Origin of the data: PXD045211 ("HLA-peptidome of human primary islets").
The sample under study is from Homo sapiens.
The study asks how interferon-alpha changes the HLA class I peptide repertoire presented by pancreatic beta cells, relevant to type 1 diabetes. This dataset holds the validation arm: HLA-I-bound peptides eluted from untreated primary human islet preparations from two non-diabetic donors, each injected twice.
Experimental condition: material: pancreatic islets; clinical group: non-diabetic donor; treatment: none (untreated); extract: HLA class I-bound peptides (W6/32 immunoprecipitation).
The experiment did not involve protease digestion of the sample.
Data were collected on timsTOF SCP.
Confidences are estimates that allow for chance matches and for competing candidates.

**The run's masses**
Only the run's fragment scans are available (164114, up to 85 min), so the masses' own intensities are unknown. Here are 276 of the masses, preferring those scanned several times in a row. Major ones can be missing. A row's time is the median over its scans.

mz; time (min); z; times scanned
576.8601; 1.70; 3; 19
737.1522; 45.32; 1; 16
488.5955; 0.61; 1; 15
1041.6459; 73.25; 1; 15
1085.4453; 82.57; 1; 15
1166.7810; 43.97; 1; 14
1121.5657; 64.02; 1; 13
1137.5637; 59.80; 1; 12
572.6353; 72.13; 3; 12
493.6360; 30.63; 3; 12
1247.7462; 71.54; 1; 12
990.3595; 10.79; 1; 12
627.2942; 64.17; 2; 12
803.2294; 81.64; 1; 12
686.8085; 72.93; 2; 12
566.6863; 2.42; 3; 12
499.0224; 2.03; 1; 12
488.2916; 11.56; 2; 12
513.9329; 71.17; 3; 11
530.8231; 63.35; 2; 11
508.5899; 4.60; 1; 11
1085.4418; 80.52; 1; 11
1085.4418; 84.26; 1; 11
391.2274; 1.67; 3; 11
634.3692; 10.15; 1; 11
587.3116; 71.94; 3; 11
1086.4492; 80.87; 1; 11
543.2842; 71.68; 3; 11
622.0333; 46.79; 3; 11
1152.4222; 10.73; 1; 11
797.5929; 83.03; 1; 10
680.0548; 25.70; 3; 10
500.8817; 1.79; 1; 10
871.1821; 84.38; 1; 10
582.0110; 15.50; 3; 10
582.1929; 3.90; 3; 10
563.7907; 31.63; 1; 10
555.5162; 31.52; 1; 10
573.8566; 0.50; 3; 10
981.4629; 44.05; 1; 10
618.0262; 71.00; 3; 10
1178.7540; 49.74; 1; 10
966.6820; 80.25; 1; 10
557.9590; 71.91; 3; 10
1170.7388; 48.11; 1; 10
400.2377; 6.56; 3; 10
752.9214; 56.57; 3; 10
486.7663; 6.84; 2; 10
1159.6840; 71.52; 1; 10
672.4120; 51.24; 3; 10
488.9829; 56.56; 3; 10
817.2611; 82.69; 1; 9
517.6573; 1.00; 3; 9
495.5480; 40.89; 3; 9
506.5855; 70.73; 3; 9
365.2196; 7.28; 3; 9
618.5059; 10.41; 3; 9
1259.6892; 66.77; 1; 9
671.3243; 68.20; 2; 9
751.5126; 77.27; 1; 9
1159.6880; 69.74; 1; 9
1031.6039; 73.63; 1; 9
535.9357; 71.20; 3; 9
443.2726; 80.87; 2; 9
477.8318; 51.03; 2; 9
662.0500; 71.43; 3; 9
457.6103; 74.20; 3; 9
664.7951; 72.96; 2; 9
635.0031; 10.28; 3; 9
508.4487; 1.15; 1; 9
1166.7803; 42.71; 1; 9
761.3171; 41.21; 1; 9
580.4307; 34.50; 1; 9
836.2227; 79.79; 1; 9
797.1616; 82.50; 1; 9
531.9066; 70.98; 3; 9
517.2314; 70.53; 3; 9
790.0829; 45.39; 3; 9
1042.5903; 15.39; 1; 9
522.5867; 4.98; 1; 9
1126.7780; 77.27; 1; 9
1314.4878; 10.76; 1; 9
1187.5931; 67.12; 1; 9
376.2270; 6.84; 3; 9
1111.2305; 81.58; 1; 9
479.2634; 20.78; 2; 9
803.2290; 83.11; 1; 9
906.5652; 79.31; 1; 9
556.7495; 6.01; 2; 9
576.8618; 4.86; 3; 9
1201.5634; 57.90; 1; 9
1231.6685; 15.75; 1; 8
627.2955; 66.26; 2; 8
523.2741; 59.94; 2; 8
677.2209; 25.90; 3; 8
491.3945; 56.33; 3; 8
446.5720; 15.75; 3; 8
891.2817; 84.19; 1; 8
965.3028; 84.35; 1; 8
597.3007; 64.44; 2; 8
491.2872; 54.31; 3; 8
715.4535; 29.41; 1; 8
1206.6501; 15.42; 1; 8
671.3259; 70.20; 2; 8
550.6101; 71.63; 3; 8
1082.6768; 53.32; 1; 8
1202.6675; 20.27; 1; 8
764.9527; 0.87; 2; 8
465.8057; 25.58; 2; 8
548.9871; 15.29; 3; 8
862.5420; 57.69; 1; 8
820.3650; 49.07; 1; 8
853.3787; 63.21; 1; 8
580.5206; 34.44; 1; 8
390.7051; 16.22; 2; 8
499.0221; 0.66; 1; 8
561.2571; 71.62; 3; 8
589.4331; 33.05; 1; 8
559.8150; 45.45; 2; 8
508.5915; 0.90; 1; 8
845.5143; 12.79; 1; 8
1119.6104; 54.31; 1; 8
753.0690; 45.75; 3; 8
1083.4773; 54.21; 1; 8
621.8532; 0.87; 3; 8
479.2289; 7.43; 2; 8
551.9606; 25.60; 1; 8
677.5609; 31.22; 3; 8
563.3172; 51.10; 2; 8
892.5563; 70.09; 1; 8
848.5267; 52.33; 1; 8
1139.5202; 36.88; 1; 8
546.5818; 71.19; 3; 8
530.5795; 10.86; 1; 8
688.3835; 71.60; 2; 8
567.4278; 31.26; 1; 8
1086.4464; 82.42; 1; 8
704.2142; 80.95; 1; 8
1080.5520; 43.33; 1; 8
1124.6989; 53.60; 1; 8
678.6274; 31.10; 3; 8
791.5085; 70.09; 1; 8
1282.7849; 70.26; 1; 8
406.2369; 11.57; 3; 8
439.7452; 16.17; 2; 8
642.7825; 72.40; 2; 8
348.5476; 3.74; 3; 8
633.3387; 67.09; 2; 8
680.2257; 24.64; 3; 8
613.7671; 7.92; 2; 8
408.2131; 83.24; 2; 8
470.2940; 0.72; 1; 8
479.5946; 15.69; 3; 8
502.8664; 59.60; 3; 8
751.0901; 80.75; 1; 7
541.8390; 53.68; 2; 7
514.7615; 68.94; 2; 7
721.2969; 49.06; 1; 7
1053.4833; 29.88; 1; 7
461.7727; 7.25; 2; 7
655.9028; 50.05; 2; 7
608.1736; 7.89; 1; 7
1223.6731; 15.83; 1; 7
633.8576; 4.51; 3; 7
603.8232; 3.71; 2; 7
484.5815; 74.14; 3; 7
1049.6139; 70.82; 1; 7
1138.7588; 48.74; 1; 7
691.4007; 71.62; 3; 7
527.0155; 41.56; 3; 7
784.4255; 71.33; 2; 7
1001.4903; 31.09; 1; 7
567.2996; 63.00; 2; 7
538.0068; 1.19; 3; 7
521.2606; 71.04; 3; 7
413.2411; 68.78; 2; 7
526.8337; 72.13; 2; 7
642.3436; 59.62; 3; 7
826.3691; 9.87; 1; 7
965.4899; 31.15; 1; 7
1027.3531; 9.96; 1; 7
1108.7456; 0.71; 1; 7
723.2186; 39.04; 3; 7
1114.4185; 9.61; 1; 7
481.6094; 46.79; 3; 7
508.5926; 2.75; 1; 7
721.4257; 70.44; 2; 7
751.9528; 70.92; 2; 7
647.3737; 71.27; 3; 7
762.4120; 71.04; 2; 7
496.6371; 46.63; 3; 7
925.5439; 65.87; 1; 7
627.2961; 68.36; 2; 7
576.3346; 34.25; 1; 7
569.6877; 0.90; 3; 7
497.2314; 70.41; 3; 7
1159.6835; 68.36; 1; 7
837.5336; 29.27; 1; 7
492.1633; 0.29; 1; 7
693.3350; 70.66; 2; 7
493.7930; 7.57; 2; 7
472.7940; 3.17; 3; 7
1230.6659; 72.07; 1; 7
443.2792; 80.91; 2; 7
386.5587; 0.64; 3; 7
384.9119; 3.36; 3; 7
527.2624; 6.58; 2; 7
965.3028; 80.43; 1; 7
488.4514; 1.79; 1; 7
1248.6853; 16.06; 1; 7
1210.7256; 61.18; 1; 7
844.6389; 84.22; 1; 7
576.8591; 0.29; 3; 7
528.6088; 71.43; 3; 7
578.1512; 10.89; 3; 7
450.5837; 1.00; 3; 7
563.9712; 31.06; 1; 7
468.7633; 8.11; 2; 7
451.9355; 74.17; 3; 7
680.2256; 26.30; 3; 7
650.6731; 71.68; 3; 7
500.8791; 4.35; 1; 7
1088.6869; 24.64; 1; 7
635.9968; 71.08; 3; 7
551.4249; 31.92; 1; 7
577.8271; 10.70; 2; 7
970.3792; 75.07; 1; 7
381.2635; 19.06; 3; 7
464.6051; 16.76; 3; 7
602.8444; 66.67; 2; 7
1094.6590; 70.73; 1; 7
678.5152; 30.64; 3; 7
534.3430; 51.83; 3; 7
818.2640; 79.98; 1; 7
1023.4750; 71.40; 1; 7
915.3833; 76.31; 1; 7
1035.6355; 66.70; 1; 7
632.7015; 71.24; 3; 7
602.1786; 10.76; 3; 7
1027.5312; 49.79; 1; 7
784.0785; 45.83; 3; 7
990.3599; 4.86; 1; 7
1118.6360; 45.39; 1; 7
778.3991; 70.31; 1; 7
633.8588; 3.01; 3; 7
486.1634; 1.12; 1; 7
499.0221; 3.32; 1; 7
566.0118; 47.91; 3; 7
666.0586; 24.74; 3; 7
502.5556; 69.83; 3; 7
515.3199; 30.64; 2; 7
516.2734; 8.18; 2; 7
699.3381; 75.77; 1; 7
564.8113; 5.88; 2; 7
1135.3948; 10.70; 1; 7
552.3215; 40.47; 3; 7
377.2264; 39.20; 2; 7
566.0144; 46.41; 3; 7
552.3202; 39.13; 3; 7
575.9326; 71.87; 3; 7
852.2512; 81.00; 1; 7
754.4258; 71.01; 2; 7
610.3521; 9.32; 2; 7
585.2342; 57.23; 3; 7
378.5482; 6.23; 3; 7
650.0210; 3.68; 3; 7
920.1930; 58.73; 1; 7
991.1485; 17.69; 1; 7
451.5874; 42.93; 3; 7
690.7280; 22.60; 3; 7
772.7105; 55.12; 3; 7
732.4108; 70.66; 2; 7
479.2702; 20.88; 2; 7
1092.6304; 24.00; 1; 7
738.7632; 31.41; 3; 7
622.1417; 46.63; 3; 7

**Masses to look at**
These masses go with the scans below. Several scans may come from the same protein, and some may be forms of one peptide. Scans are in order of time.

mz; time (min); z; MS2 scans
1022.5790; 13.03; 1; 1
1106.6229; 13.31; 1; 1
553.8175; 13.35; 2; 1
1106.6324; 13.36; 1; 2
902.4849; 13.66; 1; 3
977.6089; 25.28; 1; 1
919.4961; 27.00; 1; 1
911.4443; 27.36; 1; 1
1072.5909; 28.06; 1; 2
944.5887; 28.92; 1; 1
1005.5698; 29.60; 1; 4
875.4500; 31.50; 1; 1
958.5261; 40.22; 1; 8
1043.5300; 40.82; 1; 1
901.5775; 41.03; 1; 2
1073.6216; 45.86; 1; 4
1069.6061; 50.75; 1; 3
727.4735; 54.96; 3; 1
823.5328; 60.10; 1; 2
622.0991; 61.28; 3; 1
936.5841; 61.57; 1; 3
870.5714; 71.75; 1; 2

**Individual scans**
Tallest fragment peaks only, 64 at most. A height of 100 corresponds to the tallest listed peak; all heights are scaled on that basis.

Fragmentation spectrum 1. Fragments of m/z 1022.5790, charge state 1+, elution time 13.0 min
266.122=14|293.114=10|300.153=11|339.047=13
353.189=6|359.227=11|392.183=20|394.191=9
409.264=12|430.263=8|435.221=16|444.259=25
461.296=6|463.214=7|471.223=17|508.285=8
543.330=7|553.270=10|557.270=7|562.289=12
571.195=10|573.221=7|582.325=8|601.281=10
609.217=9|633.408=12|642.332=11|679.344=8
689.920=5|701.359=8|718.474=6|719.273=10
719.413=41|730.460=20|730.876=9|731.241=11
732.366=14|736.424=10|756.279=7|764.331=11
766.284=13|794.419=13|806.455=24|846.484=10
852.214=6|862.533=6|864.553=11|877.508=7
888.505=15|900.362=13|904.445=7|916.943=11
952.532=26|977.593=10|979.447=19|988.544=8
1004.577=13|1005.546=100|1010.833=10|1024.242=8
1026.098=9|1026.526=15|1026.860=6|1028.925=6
Fragment annotation: y7 at 730.460, b2 +YE at 293.114, b3 +V at 392.183, b5 +AV at 562.289, b7 +RK at 846.484, y4-NH3 at 444.259, y5-NH3 at 543.330, b6-NH3 at 701.359, prec-NH3 at 1005.546, internal EVA at 300.153
Suggested sequence: YEVAVRKSA (confidence 99%)

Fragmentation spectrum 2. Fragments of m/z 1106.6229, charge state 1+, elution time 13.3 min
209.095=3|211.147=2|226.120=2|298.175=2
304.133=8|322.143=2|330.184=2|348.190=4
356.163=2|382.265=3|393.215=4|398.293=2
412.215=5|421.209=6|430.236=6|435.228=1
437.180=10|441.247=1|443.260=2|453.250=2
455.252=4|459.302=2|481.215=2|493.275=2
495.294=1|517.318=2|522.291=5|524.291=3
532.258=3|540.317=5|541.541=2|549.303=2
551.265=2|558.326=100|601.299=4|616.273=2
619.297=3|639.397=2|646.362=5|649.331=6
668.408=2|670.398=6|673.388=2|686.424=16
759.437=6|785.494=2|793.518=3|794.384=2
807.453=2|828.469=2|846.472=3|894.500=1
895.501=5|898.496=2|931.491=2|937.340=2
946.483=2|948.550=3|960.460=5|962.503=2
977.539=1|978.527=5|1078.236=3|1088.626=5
Fragment annotation: y3 +SNK at 348.190, y5 +PL at 558.326, y6 +K at 686.424, y7 +V at 785.494, y8 +Y at 948.550, b3 +GTY at 322.143, b4 +V at 421.209, b5 +K at 549.303, b6 +P at 646.362, b7 +L at 759.437, b8 +S at 846.472, y4-H2O at 443.260, y5-H2O at 540.317, y6-H2O at 668.408, b8-H2O at 828.469, a4 at 393.215, prec-H2O at 1088.626, internal PL at 211.147, internal PLS at 298.175, internal PLSN at 412.215
Suggested sequence: GTYVKPLSNK (confidence 99%)

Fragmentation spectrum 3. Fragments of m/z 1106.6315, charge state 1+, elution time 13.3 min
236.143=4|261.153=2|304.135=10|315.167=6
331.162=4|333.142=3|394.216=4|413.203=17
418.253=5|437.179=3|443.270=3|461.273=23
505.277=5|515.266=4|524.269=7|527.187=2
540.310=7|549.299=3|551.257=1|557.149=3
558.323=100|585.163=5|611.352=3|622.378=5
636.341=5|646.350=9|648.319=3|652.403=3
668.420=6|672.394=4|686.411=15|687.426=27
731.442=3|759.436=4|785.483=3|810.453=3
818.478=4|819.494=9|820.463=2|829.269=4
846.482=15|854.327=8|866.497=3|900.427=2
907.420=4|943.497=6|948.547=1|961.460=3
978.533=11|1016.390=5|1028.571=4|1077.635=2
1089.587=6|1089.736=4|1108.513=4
Same precursor as scan 2 and at about the same time. Shared peaks include scan 2's b5, b6, b7, b8, y5, y6, y7 and y8.
Fragment annotation: y2 +NK at 261.153, y4 +LS at 461.273, y5 +P at 558.323, y6 +K at 686.411, y7 +V at 785.483, y8 +Y at 948.547, b5 at 549.299, b6 +P at 646.350, b7 +L at 759.436, b8 +S at 846.482, y5-H2O at 540.310, b9-NH3 at 943.497, a7 at 731.442, a8 at 818.478, prec-NH3 at 1089.587, internal LSN at 315.167
Suggested sequence: GTYVKPLSNK (confidence 99%)

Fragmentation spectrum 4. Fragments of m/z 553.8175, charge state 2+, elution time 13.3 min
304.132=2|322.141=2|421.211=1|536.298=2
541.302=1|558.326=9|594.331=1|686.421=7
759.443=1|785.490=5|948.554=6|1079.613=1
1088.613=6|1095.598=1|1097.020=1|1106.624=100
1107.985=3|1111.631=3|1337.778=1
The same neutral mass as scan 3, in a different charge state and at about the same time. The peaks in common include that scan's b7, y5, y6, y7 and y8.
Fragment annotation: y5 at 558.326, y6 +K at 686.421, y7 +V at 785.490, y8 +Y at 948.554, b3 +GTY at 322.141, b4 +V at 421.211, b7 +KPL at 759.443, y5-NH3 at 541.302, b3-H2O at 304.132, prec at 1106.624
Suggested sequence: GTYVKPLSNK (confidence 99%)

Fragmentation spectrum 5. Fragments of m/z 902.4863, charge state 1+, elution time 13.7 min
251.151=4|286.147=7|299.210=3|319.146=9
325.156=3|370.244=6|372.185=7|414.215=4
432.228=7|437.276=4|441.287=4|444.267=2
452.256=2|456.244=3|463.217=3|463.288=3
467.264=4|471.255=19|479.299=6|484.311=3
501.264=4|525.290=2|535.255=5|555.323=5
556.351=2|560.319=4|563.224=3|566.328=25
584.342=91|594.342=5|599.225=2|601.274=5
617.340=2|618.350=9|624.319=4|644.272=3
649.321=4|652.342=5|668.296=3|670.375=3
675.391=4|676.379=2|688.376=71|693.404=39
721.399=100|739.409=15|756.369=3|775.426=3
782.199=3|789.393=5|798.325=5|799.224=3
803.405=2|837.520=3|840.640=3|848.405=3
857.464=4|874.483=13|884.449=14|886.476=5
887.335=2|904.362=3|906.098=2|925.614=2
Fragment annotation: y2 +HY at 319.146, y3 +L at 432.228, y4 +K at 560.319, y5 +G at 617.340, y6 +A at 688.376, y7 +D at 803.405, b5 at 471.255, b6 +L at 584.342, b7 +H at 721.399, y3-H2O at 414.215, b4-H2O at 325.156, b6-H2O at 566.328, a6 at 556.351, a7 at 693.404, prec-H2O at 884.449, internal LH at 251.151, internal GKL at 299.210, internal AGKL at 370.244, internal DAGK at 372.185
Suggested sequence: VDAGKLHY (confidence 99%)

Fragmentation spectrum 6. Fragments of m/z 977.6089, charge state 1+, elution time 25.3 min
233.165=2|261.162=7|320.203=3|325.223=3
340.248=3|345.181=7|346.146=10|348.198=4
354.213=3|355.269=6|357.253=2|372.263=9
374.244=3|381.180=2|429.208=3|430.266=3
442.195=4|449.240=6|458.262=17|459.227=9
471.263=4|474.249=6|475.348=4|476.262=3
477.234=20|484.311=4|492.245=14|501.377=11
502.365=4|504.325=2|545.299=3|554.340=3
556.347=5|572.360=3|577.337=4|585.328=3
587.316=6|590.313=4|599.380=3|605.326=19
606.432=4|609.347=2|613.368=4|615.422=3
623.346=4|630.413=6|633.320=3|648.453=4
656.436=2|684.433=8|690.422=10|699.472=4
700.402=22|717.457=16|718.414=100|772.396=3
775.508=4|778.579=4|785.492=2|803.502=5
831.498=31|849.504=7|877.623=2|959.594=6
Fragment annotation: y4 at 501.377, y5 +E at 630.413, y6 +S at 717.457, b2 +LF at 261.162, b3 +S at 348.198, b4 +E at 477.234, b5 +K at 605.326, b6 +L at 718.414, b7 +L at 831.498, y3-H2O at 355.269, y5-NH3 at 613.368, b4-H2O at 459.227, b5-H2O at 587.316, b6-H2O at 700.402, a2 at 233.165, a3 at 320.203, a4 at 449.240, a5 at 577.337, a6 at 690.422, a7 at 803.502, prec-H2O at 959.594, internal SEK at 345.181, internal SEKL at 458.262, internal EKLL at 484.311, internal FSEK at 492.245
Suggested sequence: LFSEKLLK (confidence 95%)

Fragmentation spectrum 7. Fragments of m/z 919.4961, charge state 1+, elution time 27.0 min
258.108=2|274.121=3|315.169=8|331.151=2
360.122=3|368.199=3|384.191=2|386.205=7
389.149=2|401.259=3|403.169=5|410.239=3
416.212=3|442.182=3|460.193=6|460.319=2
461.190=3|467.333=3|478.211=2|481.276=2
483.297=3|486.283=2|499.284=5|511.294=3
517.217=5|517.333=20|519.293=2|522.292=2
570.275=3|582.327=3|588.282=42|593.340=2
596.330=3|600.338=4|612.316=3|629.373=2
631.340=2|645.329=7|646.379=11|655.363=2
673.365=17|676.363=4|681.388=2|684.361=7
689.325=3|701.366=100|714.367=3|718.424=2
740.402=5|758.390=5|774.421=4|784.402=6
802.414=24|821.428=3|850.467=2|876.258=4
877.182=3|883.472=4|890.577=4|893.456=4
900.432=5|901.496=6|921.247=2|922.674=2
Fragment annotation: y4 at 460.319, y5 +G at 517.333, y6 +E at 646.379, b3 +AMA at 274.121, b4 +E at 403.169, b5 +G at 460.193, b6 +K at 588.282, b7 +I at 701.366, b8 +T at 802.414, b5-H2O at 442.182, b6-H2O at 570.275, b8-H2O at 784.402, a7 at 673.365, a8 at 774.421, prec-H2O at 901.496, internal AEG at 258.108, internal EGK at 315.169, internal AEGK at 386.205, internal MAEG at 389.149, b5 isotope at 461.190
Suggested sequence: AMAEGKITV (confidence 99%)

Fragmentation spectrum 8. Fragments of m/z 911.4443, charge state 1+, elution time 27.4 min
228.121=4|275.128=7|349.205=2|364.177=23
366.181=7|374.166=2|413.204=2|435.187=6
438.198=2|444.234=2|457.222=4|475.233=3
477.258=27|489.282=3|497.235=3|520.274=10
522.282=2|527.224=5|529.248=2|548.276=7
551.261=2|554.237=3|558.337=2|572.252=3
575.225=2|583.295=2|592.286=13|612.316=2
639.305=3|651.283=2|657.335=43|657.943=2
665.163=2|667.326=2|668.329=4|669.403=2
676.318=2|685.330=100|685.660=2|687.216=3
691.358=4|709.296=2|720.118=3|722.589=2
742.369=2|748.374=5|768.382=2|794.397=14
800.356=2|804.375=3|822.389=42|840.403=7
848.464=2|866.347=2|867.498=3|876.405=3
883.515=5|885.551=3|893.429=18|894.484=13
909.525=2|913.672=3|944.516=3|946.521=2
Fragment annotation: y3 +HHA at 364.177, y4 +L at 477.258, y5 +D at 592.286, y6 +V at 691.358, y7 +G at 748.374, b4 at 435.187, b5 +L at 548.276, b6 +H at 685.330, b7 +H at 822.389, b6-H2O at 667.326, b7-H2O at 804.375, a5 at 520.274, a6 at 657.335, a7 at 794.397, prec-H2O at 893.429, internal HH at 275.128, internal DLH at 366.181
Suggested sequence: YGVDLHHA (confidence 99%)

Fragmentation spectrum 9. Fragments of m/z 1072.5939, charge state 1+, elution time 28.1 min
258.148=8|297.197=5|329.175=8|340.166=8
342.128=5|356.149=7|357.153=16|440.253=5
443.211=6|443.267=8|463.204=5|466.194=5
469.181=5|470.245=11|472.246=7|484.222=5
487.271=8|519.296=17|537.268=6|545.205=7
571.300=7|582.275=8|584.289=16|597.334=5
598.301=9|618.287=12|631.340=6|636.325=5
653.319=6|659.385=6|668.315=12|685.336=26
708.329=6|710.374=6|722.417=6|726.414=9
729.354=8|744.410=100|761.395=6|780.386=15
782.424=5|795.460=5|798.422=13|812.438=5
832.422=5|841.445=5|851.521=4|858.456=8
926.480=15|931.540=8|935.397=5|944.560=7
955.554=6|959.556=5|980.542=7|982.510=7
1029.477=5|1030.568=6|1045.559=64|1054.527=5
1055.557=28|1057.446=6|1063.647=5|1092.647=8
Fragment annotation: y4 at 519.296, y6 +PQ at 744.410, y7 +N at 858.456, b6 at 685.336, b7 +L at 798.422, b8 +Q at 926.480, b5-NH3 at 537.268, b6-NH3 at 668.315, prec-NH3 at 1055.557, internal NPQ at 340.166, internal PQML at 470.245, internal PQMLQ at 598.301
Suggested sequence: TLNPQMLQK (confidence 99%)

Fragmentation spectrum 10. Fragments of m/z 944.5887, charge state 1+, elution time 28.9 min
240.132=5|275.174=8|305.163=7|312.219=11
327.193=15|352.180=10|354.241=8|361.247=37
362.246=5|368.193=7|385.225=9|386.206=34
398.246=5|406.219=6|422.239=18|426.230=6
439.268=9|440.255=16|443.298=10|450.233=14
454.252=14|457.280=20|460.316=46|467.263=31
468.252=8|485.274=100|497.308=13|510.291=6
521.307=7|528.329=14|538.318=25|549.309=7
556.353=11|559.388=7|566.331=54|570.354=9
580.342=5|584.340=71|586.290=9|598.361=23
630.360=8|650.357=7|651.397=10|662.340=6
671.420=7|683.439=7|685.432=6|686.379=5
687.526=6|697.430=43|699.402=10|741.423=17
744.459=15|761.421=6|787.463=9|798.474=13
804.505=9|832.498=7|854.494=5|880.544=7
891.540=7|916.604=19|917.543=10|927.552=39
Fragment annotation: y3 +ITK at 361.247, y4 +V at 460.316, y5 +V at 559.388, y7 +GQ at 744.459, b4 at 386.206, b5 +V at 485.274, b6 +V at 584.340, b7 +I at 697.430, b8 +T at 798.474, b4-H2O at 368.193, b5-H2O at 467.263, b5-NH3 at 468.252, b6-H2O at 566.331, a5 at 457.280, a6 at 556.353, prec-NH3 at 927.552, internal LGQV at 398.246, y3 isotope at 362.246
Suggested sequence: SLGQVVITK (confidence 99%)

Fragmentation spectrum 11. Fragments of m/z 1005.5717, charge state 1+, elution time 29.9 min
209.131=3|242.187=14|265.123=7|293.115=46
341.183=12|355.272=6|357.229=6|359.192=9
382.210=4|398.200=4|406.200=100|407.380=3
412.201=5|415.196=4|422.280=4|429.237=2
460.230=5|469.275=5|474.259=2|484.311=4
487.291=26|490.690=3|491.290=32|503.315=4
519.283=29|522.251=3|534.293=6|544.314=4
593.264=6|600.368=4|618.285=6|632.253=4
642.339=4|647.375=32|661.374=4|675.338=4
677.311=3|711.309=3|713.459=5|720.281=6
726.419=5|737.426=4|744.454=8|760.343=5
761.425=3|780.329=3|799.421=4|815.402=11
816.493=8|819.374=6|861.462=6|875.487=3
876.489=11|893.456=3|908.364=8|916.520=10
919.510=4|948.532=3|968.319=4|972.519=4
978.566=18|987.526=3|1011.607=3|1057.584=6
Fragment annotation: y4 at 359.192, y5 +K at 487.291, y6 +I at 600.368, y7 +I at 713.459, b2 +YE at 293.115, b3 +I at 406.200, b4 +I at 519.283, b5 +K at 647.375, b8 +PAT at 916.520, y4-H2O at 341.183, y5-H2O at 469.275, b6-H2O at 726.419, a2 at 265.123, a4 at 491.290, internal IK at 242.187, internal IIK at 355.272, internal EIIK at 484.311
Suggested sequence: YEIIKPATA (confidence 99%)

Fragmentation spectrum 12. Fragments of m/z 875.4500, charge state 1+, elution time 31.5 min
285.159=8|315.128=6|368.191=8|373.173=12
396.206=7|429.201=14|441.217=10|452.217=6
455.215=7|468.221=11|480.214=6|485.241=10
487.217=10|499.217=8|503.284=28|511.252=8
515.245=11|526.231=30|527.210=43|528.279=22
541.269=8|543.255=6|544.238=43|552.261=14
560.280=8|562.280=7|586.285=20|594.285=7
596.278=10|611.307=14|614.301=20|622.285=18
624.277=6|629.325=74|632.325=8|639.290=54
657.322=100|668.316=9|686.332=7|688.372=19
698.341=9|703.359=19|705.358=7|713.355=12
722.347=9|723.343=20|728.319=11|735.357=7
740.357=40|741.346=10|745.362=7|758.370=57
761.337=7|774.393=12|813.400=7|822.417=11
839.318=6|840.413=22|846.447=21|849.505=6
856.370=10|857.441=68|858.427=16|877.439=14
Fragment annotation: y5 at 503.284, y6 +E at 632.325, y7 +A at 703.359, b4 at 373.173, b5 +N at 487.217, b6 +G at 544.238, b7 +L at 657.322, b8 +T at 758.370, y7-NH3 at 686.332, b6-H2O at 526.231, b6-NH3 at 527.210, b8-H2O at 740.357, b8-NH3 at 741.346, a7 at 629.325, prec-H2O at 857.441, prec-NH3 at 858.427, internal NGL at 285.159, internal AEN at 315.128
Suggested sequence: TAAENGLTV (confidence 99%)

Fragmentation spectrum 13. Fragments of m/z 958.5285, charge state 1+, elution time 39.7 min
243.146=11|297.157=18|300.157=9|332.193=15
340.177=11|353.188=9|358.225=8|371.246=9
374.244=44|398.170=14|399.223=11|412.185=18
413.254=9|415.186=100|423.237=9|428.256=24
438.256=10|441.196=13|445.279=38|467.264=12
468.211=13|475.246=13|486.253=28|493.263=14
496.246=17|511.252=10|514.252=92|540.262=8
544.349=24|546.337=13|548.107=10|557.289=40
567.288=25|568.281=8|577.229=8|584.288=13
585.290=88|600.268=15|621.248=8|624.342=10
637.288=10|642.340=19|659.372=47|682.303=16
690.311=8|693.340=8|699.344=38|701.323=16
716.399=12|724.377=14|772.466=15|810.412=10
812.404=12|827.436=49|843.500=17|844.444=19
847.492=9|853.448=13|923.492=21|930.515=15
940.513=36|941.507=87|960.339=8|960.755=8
Fragment annotation: y3 +NKI at 374.244, y4 +A at 445.279, y5 +V at 544.349, y6 +D at 659.372, y7 +L at 772.466, y8 +A at 843.500, b3 +DAL at 300.157, b4 +D at 415.186, b5 +V at 514.252, b6 +A at 585.290, b7 +N at 699.344, b8 +K at 827.436, y4-NH3 at 428.256, y6-NH3 at 642.340, b5-H2O at 496.246, b6-H2O at 567.288, b7-NH3 at 682.303, b8-NH3 at 810.412, a5 at 486.253, a6 at 557.289, prec-H2O at 940.513, prec-NH3 at 941.507, internal NK at 243.146, internal ALDV at 399.223, internal VANK at 413.254
Suggested sequence: DALDVANKI (confidence 99%)

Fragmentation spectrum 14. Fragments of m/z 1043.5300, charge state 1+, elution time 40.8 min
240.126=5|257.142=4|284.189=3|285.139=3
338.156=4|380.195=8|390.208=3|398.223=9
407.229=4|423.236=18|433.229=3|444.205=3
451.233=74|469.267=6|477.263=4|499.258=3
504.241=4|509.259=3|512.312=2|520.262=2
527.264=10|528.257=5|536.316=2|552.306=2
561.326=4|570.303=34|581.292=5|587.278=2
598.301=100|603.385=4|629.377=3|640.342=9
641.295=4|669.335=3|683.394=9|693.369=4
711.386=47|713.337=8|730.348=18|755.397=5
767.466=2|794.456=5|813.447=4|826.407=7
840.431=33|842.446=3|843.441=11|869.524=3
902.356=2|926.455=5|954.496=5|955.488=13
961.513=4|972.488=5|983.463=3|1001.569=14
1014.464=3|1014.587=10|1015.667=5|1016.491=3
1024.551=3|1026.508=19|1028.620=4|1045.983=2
Fragment annotation: y6 at 730.348, y7 +I at 843.441, y8 +E at 972.488, b4 at 451.233, b5 +F at 598.301, b6 +L at 711.386, b7 +E at 840.431, y6-NH3 at 713.337, y7-NH3 at 826.407, b6-H2O at 693.369, a4 at 423.236, a5 at 570.303, a6 at 683.394, internal HF-CO at 257.142, internal HF at 285.139, internal EIH at 380.195, internal FLE at 390.208, internal IHF at 398.223, internal FLEN at 504.241, internal EIHF at 527.264
Suggested sequence: AEIHFLENA (confidence 99%)

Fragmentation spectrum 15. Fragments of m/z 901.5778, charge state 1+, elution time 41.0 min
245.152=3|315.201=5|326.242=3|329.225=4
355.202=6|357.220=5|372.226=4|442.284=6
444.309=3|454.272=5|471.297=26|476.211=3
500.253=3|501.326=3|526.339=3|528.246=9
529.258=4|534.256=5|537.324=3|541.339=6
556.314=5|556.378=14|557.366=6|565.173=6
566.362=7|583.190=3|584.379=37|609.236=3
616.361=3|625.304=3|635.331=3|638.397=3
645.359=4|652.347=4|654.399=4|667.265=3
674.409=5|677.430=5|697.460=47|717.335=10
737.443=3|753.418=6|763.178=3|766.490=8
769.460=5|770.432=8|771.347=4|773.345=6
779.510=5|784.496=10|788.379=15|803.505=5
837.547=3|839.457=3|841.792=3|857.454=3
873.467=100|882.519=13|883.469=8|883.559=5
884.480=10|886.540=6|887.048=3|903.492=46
Fragment annotation: y7 at 674.409, b3 +KVS at 315.201, b4 +G at 372.226, b5 +V at 471.297, b6 +I at 584.379, b7 +L at 697.460, b8 +S at 784.496, b4-NH3 at 355.202, b5-NH3 at 454.272, b6-H2O at 566.362, b8-H2O at 766.490, a6 at 556.378, prec-H2O at 883.559, internal VIL at 326.242, internal SGVI at 357.220
Suggested sequence: KVSGVILSV (confidence 99%)

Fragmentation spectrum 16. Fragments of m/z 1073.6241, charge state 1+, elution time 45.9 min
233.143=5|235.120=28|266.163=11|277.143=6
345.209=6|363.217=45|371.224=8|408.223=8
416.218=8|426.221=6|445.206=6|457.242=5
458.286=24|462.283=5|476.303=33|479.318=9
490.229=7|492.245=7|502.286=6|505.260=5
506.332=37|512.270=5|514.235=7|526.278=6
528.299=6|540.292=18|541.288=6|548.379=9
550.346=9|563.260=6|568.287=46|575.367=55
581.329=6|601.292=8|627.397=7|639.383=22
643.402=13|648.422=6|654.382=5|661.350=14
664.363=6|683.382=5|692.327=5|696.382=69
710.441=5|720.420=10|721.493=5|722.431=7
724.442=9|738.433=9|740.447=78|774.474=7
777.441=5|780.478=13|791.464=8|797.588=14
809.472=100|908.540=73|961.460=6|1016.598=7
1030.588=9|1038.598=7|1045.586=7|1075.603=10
Fragment annotation: y4 at 506.332, y5 +H at 643.402, y6 +P at 740.447, y8 +IY at 1016.598, b5 at 568.287, b6 +K at 696.382, b7 +L at 809.472, b8 +V at 908.540, b7-H2O at 791.464, a5 at 540.292, internal PH at 235.120, internal HK at 266.163, internal PHK at 363.217, internal PHKL at 476.303, internal YPHK at 526.278, internal PHKLV at 575.367, a5 isotope at 541.288
Suggested sequence: GIYPHKLVF (confidence 99%)

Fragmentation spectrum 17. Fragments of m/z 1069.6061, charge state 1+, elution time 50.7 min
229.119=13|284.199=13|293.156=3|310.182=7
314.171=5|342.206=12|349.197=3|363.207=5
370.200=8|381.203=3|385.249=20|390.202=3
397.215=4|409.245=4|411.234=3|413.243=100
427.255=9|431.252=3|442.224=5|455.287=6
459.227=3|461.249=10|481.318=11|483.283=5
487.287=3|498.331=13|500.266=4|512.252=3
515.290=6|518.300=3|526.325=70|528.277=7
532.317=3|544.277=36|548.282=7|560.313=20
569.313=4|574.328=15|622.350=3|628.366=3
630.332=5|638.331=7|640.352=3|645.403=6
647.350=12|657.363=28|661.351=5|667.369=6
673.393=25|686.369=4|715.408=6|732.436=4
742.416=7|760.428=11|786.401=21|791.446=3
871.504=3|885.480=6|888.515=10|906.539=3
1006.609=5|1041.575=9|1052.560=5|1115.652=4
Fragment annotation: y2 +KY at 310.182, y3 +S at 397.215, y4 +F at 544.277, y5 +I at 657.363, y6 +E at 786.401, y7 +V at 885.480, b3 +AIV at 284.199, b4 +E at 413.243, b5 +I at 526.325, b6 +F at 673.393, b7 +S at 760.428, b8 +K at 888.515, y5-NH3 at 640.352, b7-H2O at 742.416, b8-NH3 at 871.504, a4 at 385.249, a5 at 498.331, a6 at 645.403, a7 at 732.436, prec-NH3 at 1052.560, internal VE at 229.119, internal IVE at 342.206, internal FSK at 363.207, internal EIF at 390.202, internal IVEI at 455.287
Suggested sequence: AIVEIFSKY (confidence 99%)

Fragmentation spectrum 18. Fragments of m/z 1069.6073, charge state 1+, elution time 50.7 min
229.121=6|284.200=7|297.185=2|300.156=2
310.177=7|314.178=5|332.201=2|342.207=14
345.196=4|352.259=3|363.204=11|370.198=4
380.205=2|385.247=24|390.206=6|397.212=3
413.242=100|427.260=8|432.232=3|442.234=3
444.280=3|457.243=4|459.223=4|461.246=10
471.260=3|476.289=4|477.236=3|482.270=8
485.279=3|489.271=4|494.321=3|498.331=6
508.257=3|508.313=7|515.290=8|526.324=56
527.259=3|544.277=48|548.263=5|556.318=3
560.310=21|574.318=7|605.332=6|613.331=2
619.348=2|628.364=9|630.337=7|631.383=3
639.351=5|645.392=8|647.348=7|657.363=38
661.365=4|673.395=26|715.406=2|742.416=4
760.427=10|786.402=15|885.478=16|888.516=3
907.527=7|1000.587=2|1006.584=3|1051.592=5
Same precursor as scan 17 and at about the same time. The peaks in common include scan 17's b7, b8, y2, y3, y4, y5, y6 and y7.
Fragment annotation: y2 +KY at 310.177, y3 +S at 397.212, y4 +F at 544.277, y5 +I at 657.363, y6 +E at 786.402, y7 +V at 885.478, b3 +AIV at 284.200, b4 +E at 413.242, b5 +I at 526.324, b6 +F at 673.395, b7 +S at 760.427, b8 +K at 888.516, y4-NH3 at 527.259, y5-H2O at 639.351, b5-H2O at 508.313, b7-H2O at 742.416, a4 at 385.247, a5 at 498.331, a6 at 645.392, prec-H2O at 1051.592, internal VE at 229.121, internal IVE at 342.207, internal FSK-H2O at 345.196, internal FSK at 363.204, internal EIF at 390.206, internal IFSK at 476.289, internal EIFS at 477.236, internal VEIF at 489.271
Suggested sequence: AIVEIFSKY (confidence 99%)

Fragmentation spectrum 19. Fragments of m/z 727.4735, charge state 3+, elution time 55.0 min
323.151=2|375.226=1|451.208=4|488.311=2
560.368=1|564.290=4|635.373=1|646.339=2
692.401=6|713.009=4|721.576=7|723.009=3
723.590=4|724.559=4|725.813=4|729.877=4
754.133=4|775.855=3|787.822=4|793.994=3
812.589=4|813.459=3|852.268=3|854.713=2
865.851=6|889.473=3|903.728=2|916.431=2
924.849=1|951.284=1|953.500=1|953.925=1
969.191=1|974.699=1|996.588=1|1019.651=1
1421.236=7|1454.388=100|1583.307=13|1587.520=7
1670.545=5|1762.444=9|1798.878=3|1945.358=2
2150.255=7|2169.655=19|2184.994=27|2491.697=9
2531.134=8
Fragment annotation: -
Suggested sequence: no peptide assigned

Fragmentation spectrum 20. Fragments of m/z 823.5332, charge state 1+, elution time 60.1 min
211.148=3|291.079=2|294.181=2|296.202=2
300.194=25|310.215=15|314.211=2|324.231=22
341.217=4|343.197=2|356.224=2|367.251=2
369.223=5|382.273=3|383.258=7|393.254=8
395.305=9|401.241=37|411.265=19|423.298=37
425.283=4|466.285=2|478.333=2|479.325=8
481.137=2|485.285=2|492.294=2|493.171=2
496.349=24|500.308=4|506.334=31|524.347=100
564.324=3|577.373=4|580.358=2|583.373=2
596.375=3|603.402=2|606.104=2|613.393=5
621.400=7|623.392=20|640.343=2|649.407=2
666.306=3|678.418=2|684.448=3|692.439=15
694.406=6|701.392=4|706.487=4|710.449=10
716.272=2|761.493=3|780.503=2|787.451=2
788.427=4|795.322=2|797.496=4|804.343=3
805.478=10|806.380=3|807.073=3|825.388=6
Fragment annotation: y3 +PAL at 300.194, y4 +T at 401.241, y5 +V at 500.308, y6 +I at 613.393, y7 +P at 710.449, b2 +LP at 211.148, b3 +I at 324.231, b4 +V at 423.298, b5 +T at 524.347, b6 +P at 621.400, b7 +A at 692.439, b5-H2O at 506.334, a4 at 395.305, a5 at 496.349, internal IVT-H2O at 296.202, internal PIV at 310.215, internal IVT at 314.211, internal PIVT at 411.265
Suggested sequence: LPIVTPAL (confidence 99%)

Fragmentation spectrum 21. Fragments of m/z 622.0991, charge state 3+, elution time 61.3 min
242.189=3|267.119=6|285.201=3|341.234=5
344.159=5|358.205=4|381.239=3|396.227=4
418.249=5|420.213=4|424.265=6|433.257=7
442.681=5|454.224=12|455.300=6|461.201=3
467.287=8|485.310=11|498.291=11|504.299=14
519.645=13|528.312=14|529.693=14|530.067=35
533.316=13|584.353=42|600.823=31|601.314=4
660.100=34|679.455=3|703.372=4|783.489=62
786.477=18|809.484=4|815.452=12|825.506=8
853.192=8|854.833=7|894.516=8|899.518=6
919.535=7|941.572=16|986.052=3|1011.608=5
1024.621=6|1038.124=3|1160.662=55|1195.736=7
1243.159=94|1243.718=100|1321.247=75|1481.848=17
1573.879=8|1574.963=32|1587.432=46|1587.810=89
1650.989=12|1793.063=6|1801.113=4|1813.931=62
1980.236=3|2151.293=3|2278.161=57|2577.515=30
Fragment annotation: -
Suggested sequence: none found

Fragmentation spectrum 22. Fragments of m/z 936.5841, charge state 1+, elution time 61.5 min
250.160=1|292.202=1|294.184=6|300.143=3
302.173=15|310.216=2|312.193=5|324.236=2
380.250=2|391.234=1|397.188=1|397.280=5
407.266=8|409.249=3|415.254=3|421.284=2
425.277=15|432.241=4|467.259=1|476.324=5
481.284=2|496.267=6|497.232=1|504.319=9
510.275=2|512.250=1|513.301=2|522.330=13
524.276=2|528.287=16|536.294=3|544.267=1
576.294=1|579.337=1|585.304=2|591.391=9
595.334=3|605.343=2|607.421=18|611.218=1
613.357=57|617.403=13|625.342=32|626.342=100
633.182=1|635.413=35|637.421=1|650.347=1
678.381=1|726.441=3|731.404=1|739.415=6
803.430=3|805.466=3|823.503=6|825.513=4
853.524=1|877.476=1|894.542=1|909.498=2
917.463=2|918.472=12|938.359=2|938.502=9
Fragment annotation: y3 +PSV at 302.173, y4 +L at 415.254, y6 +PT at 613.357, y7 +I at 726.441, y8 +P at 823.503, b3 +IPI at 324.236, b4 +P at 421.284, b5 +T at 522.330, b6 +L at 635.413, y6-H2O at 595.334, y8-H2O at 805.466, b5-H2O at 504.319, b6-H2O at 617.403, a6 at 607.421, internal IPT-H2O at 294.184, internal IPT at 312.193, internal PIPT at 409.249, internal IPTL at 425.277
Suggested sequence: IPIPTLPSV (confidence 99%)

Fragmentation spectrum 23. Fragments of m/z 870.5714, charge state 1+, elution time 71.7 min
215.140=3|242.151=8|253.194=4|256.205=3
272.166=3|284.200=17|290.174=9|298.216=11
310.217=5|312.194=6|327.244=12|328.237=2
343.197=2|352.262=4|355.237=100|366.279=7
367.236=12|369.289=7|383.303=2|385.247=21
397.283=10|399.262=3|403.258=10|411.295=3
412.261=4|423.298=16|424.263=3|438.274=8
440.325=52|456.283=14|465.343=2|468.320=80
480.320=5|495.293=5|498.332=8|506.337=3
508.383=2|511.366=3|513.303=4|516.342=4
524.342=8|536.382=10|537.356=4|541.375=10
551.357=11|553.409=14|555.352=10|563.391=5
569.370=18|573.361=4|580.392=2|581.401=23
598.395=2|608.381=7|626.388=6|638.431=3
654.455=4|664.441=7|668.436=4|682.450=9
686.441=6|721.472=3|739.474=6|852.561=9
Fragment annotation: y3 +TGL at 290.174, y4 +L at 403.258, y5 +I at 516.342, y6 +G at 573.361, y7 +I at 686.441, b3 +ALI at 298.216, b4 +G at 355.237, b5 +I at 468.320, b6 +L at 581.401, b7 +T at 682.450, b8 +G at 739.474, y3-H2O at 272.166, y4-H2O at 385.247, y5-H2O at 498.332, y6-H2O at 555.352, y7-H2O at 668.436, b6-H2O at 563.391, b7-H2O at 664.441, b8-H2O at 721.472, a4 at 327.244, a5 at 440.325, a6 at 553.409, a7 at 654.455, prec-H2O at 852.561, internal LT at 215.140, internal LIG at 284.200, internal LIGI at 397.283
Suggested sequence: ALIGILTGL (confidence 95%)

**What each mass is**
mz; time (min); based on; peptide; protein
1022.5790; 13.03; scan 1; YEVAVRKSA; ACOX1
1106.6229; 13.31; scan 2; GTYVKPLSNK; ACOX1
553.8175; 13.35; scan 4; GTYVKPLSNK; ACOX1
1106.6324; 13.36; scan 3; GTYVKPLSNK; ACOX1
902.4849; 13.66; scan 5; VDAGKLHY; GTF3C1
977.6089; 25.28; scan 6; LFSEKLLK; ACOX1
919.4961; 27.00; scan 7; AMAEGKITV; PPL
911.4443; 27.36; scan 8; YGVDLHHA; EPB41L1 (or a close relative)
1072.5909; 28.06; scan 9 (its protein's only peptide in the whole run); TLNPQMLQK; SDAD1 (rests on one peptide)
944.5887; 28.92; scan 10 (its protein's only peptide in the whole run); SLGQVVITK; KDM4B (rests on one peptide)
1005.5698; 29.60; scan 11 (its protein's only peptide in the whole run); YEIIKPATA; BMP2 (rests on one peptide)
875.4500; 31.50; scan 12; TAAENGLTV; GTF3C1
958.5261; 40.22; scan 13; DALDVANKI; RPL23A
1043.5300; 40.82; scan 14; AEIHFLENA; EPB41L1
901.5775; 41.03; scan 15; KVSGVILSV; CLCN7
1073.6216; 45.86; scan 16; GIYPHKLVF; RPL6
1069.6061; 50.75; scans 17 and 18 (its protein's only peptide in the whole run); AIVEIFSKY; LIMA1 (rests on one peptide)
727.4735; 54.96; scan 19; unassigned; -
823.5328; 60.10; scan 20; LPIVTPAL; KPNA2
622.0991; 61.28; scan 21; unassigned; -
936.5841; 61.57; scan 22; IPIPTLPSV; SPEN
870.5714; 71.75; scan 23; ALIGILTGL; CLCN7

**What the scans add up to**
- Scans 1, 2, 3, 4 and 6: 3 peptides of Peroxisomal acyl-coenzyme A oxidase 1 (ACOX1, Q15067). These scans cover residues 60-68, 263-272 and 538-545 of its 660 residues.
- Scans 5 and 12: 2 peptides of General transcription factor 3C polypeptide 1 (GTF3C1, Q12789). These scans cover residues 204-211 and 1146-1154 of its 2109 residues.
- Scans 8 and 14: 2 peptides of Band 4.1-like protein 1 (EPB41L1, Q9H4G0). These scans cover residues 269-277 and 283-290 of its 881 residues. 1 of the peptides could also come from a close relative.
- Scans 15 and 23: 2 peptides of H(+)/Cl(-) exchange transporter 7 (CLCN7, P51798). These scans cover residues 131-139 and 230-238 of its 805 residues.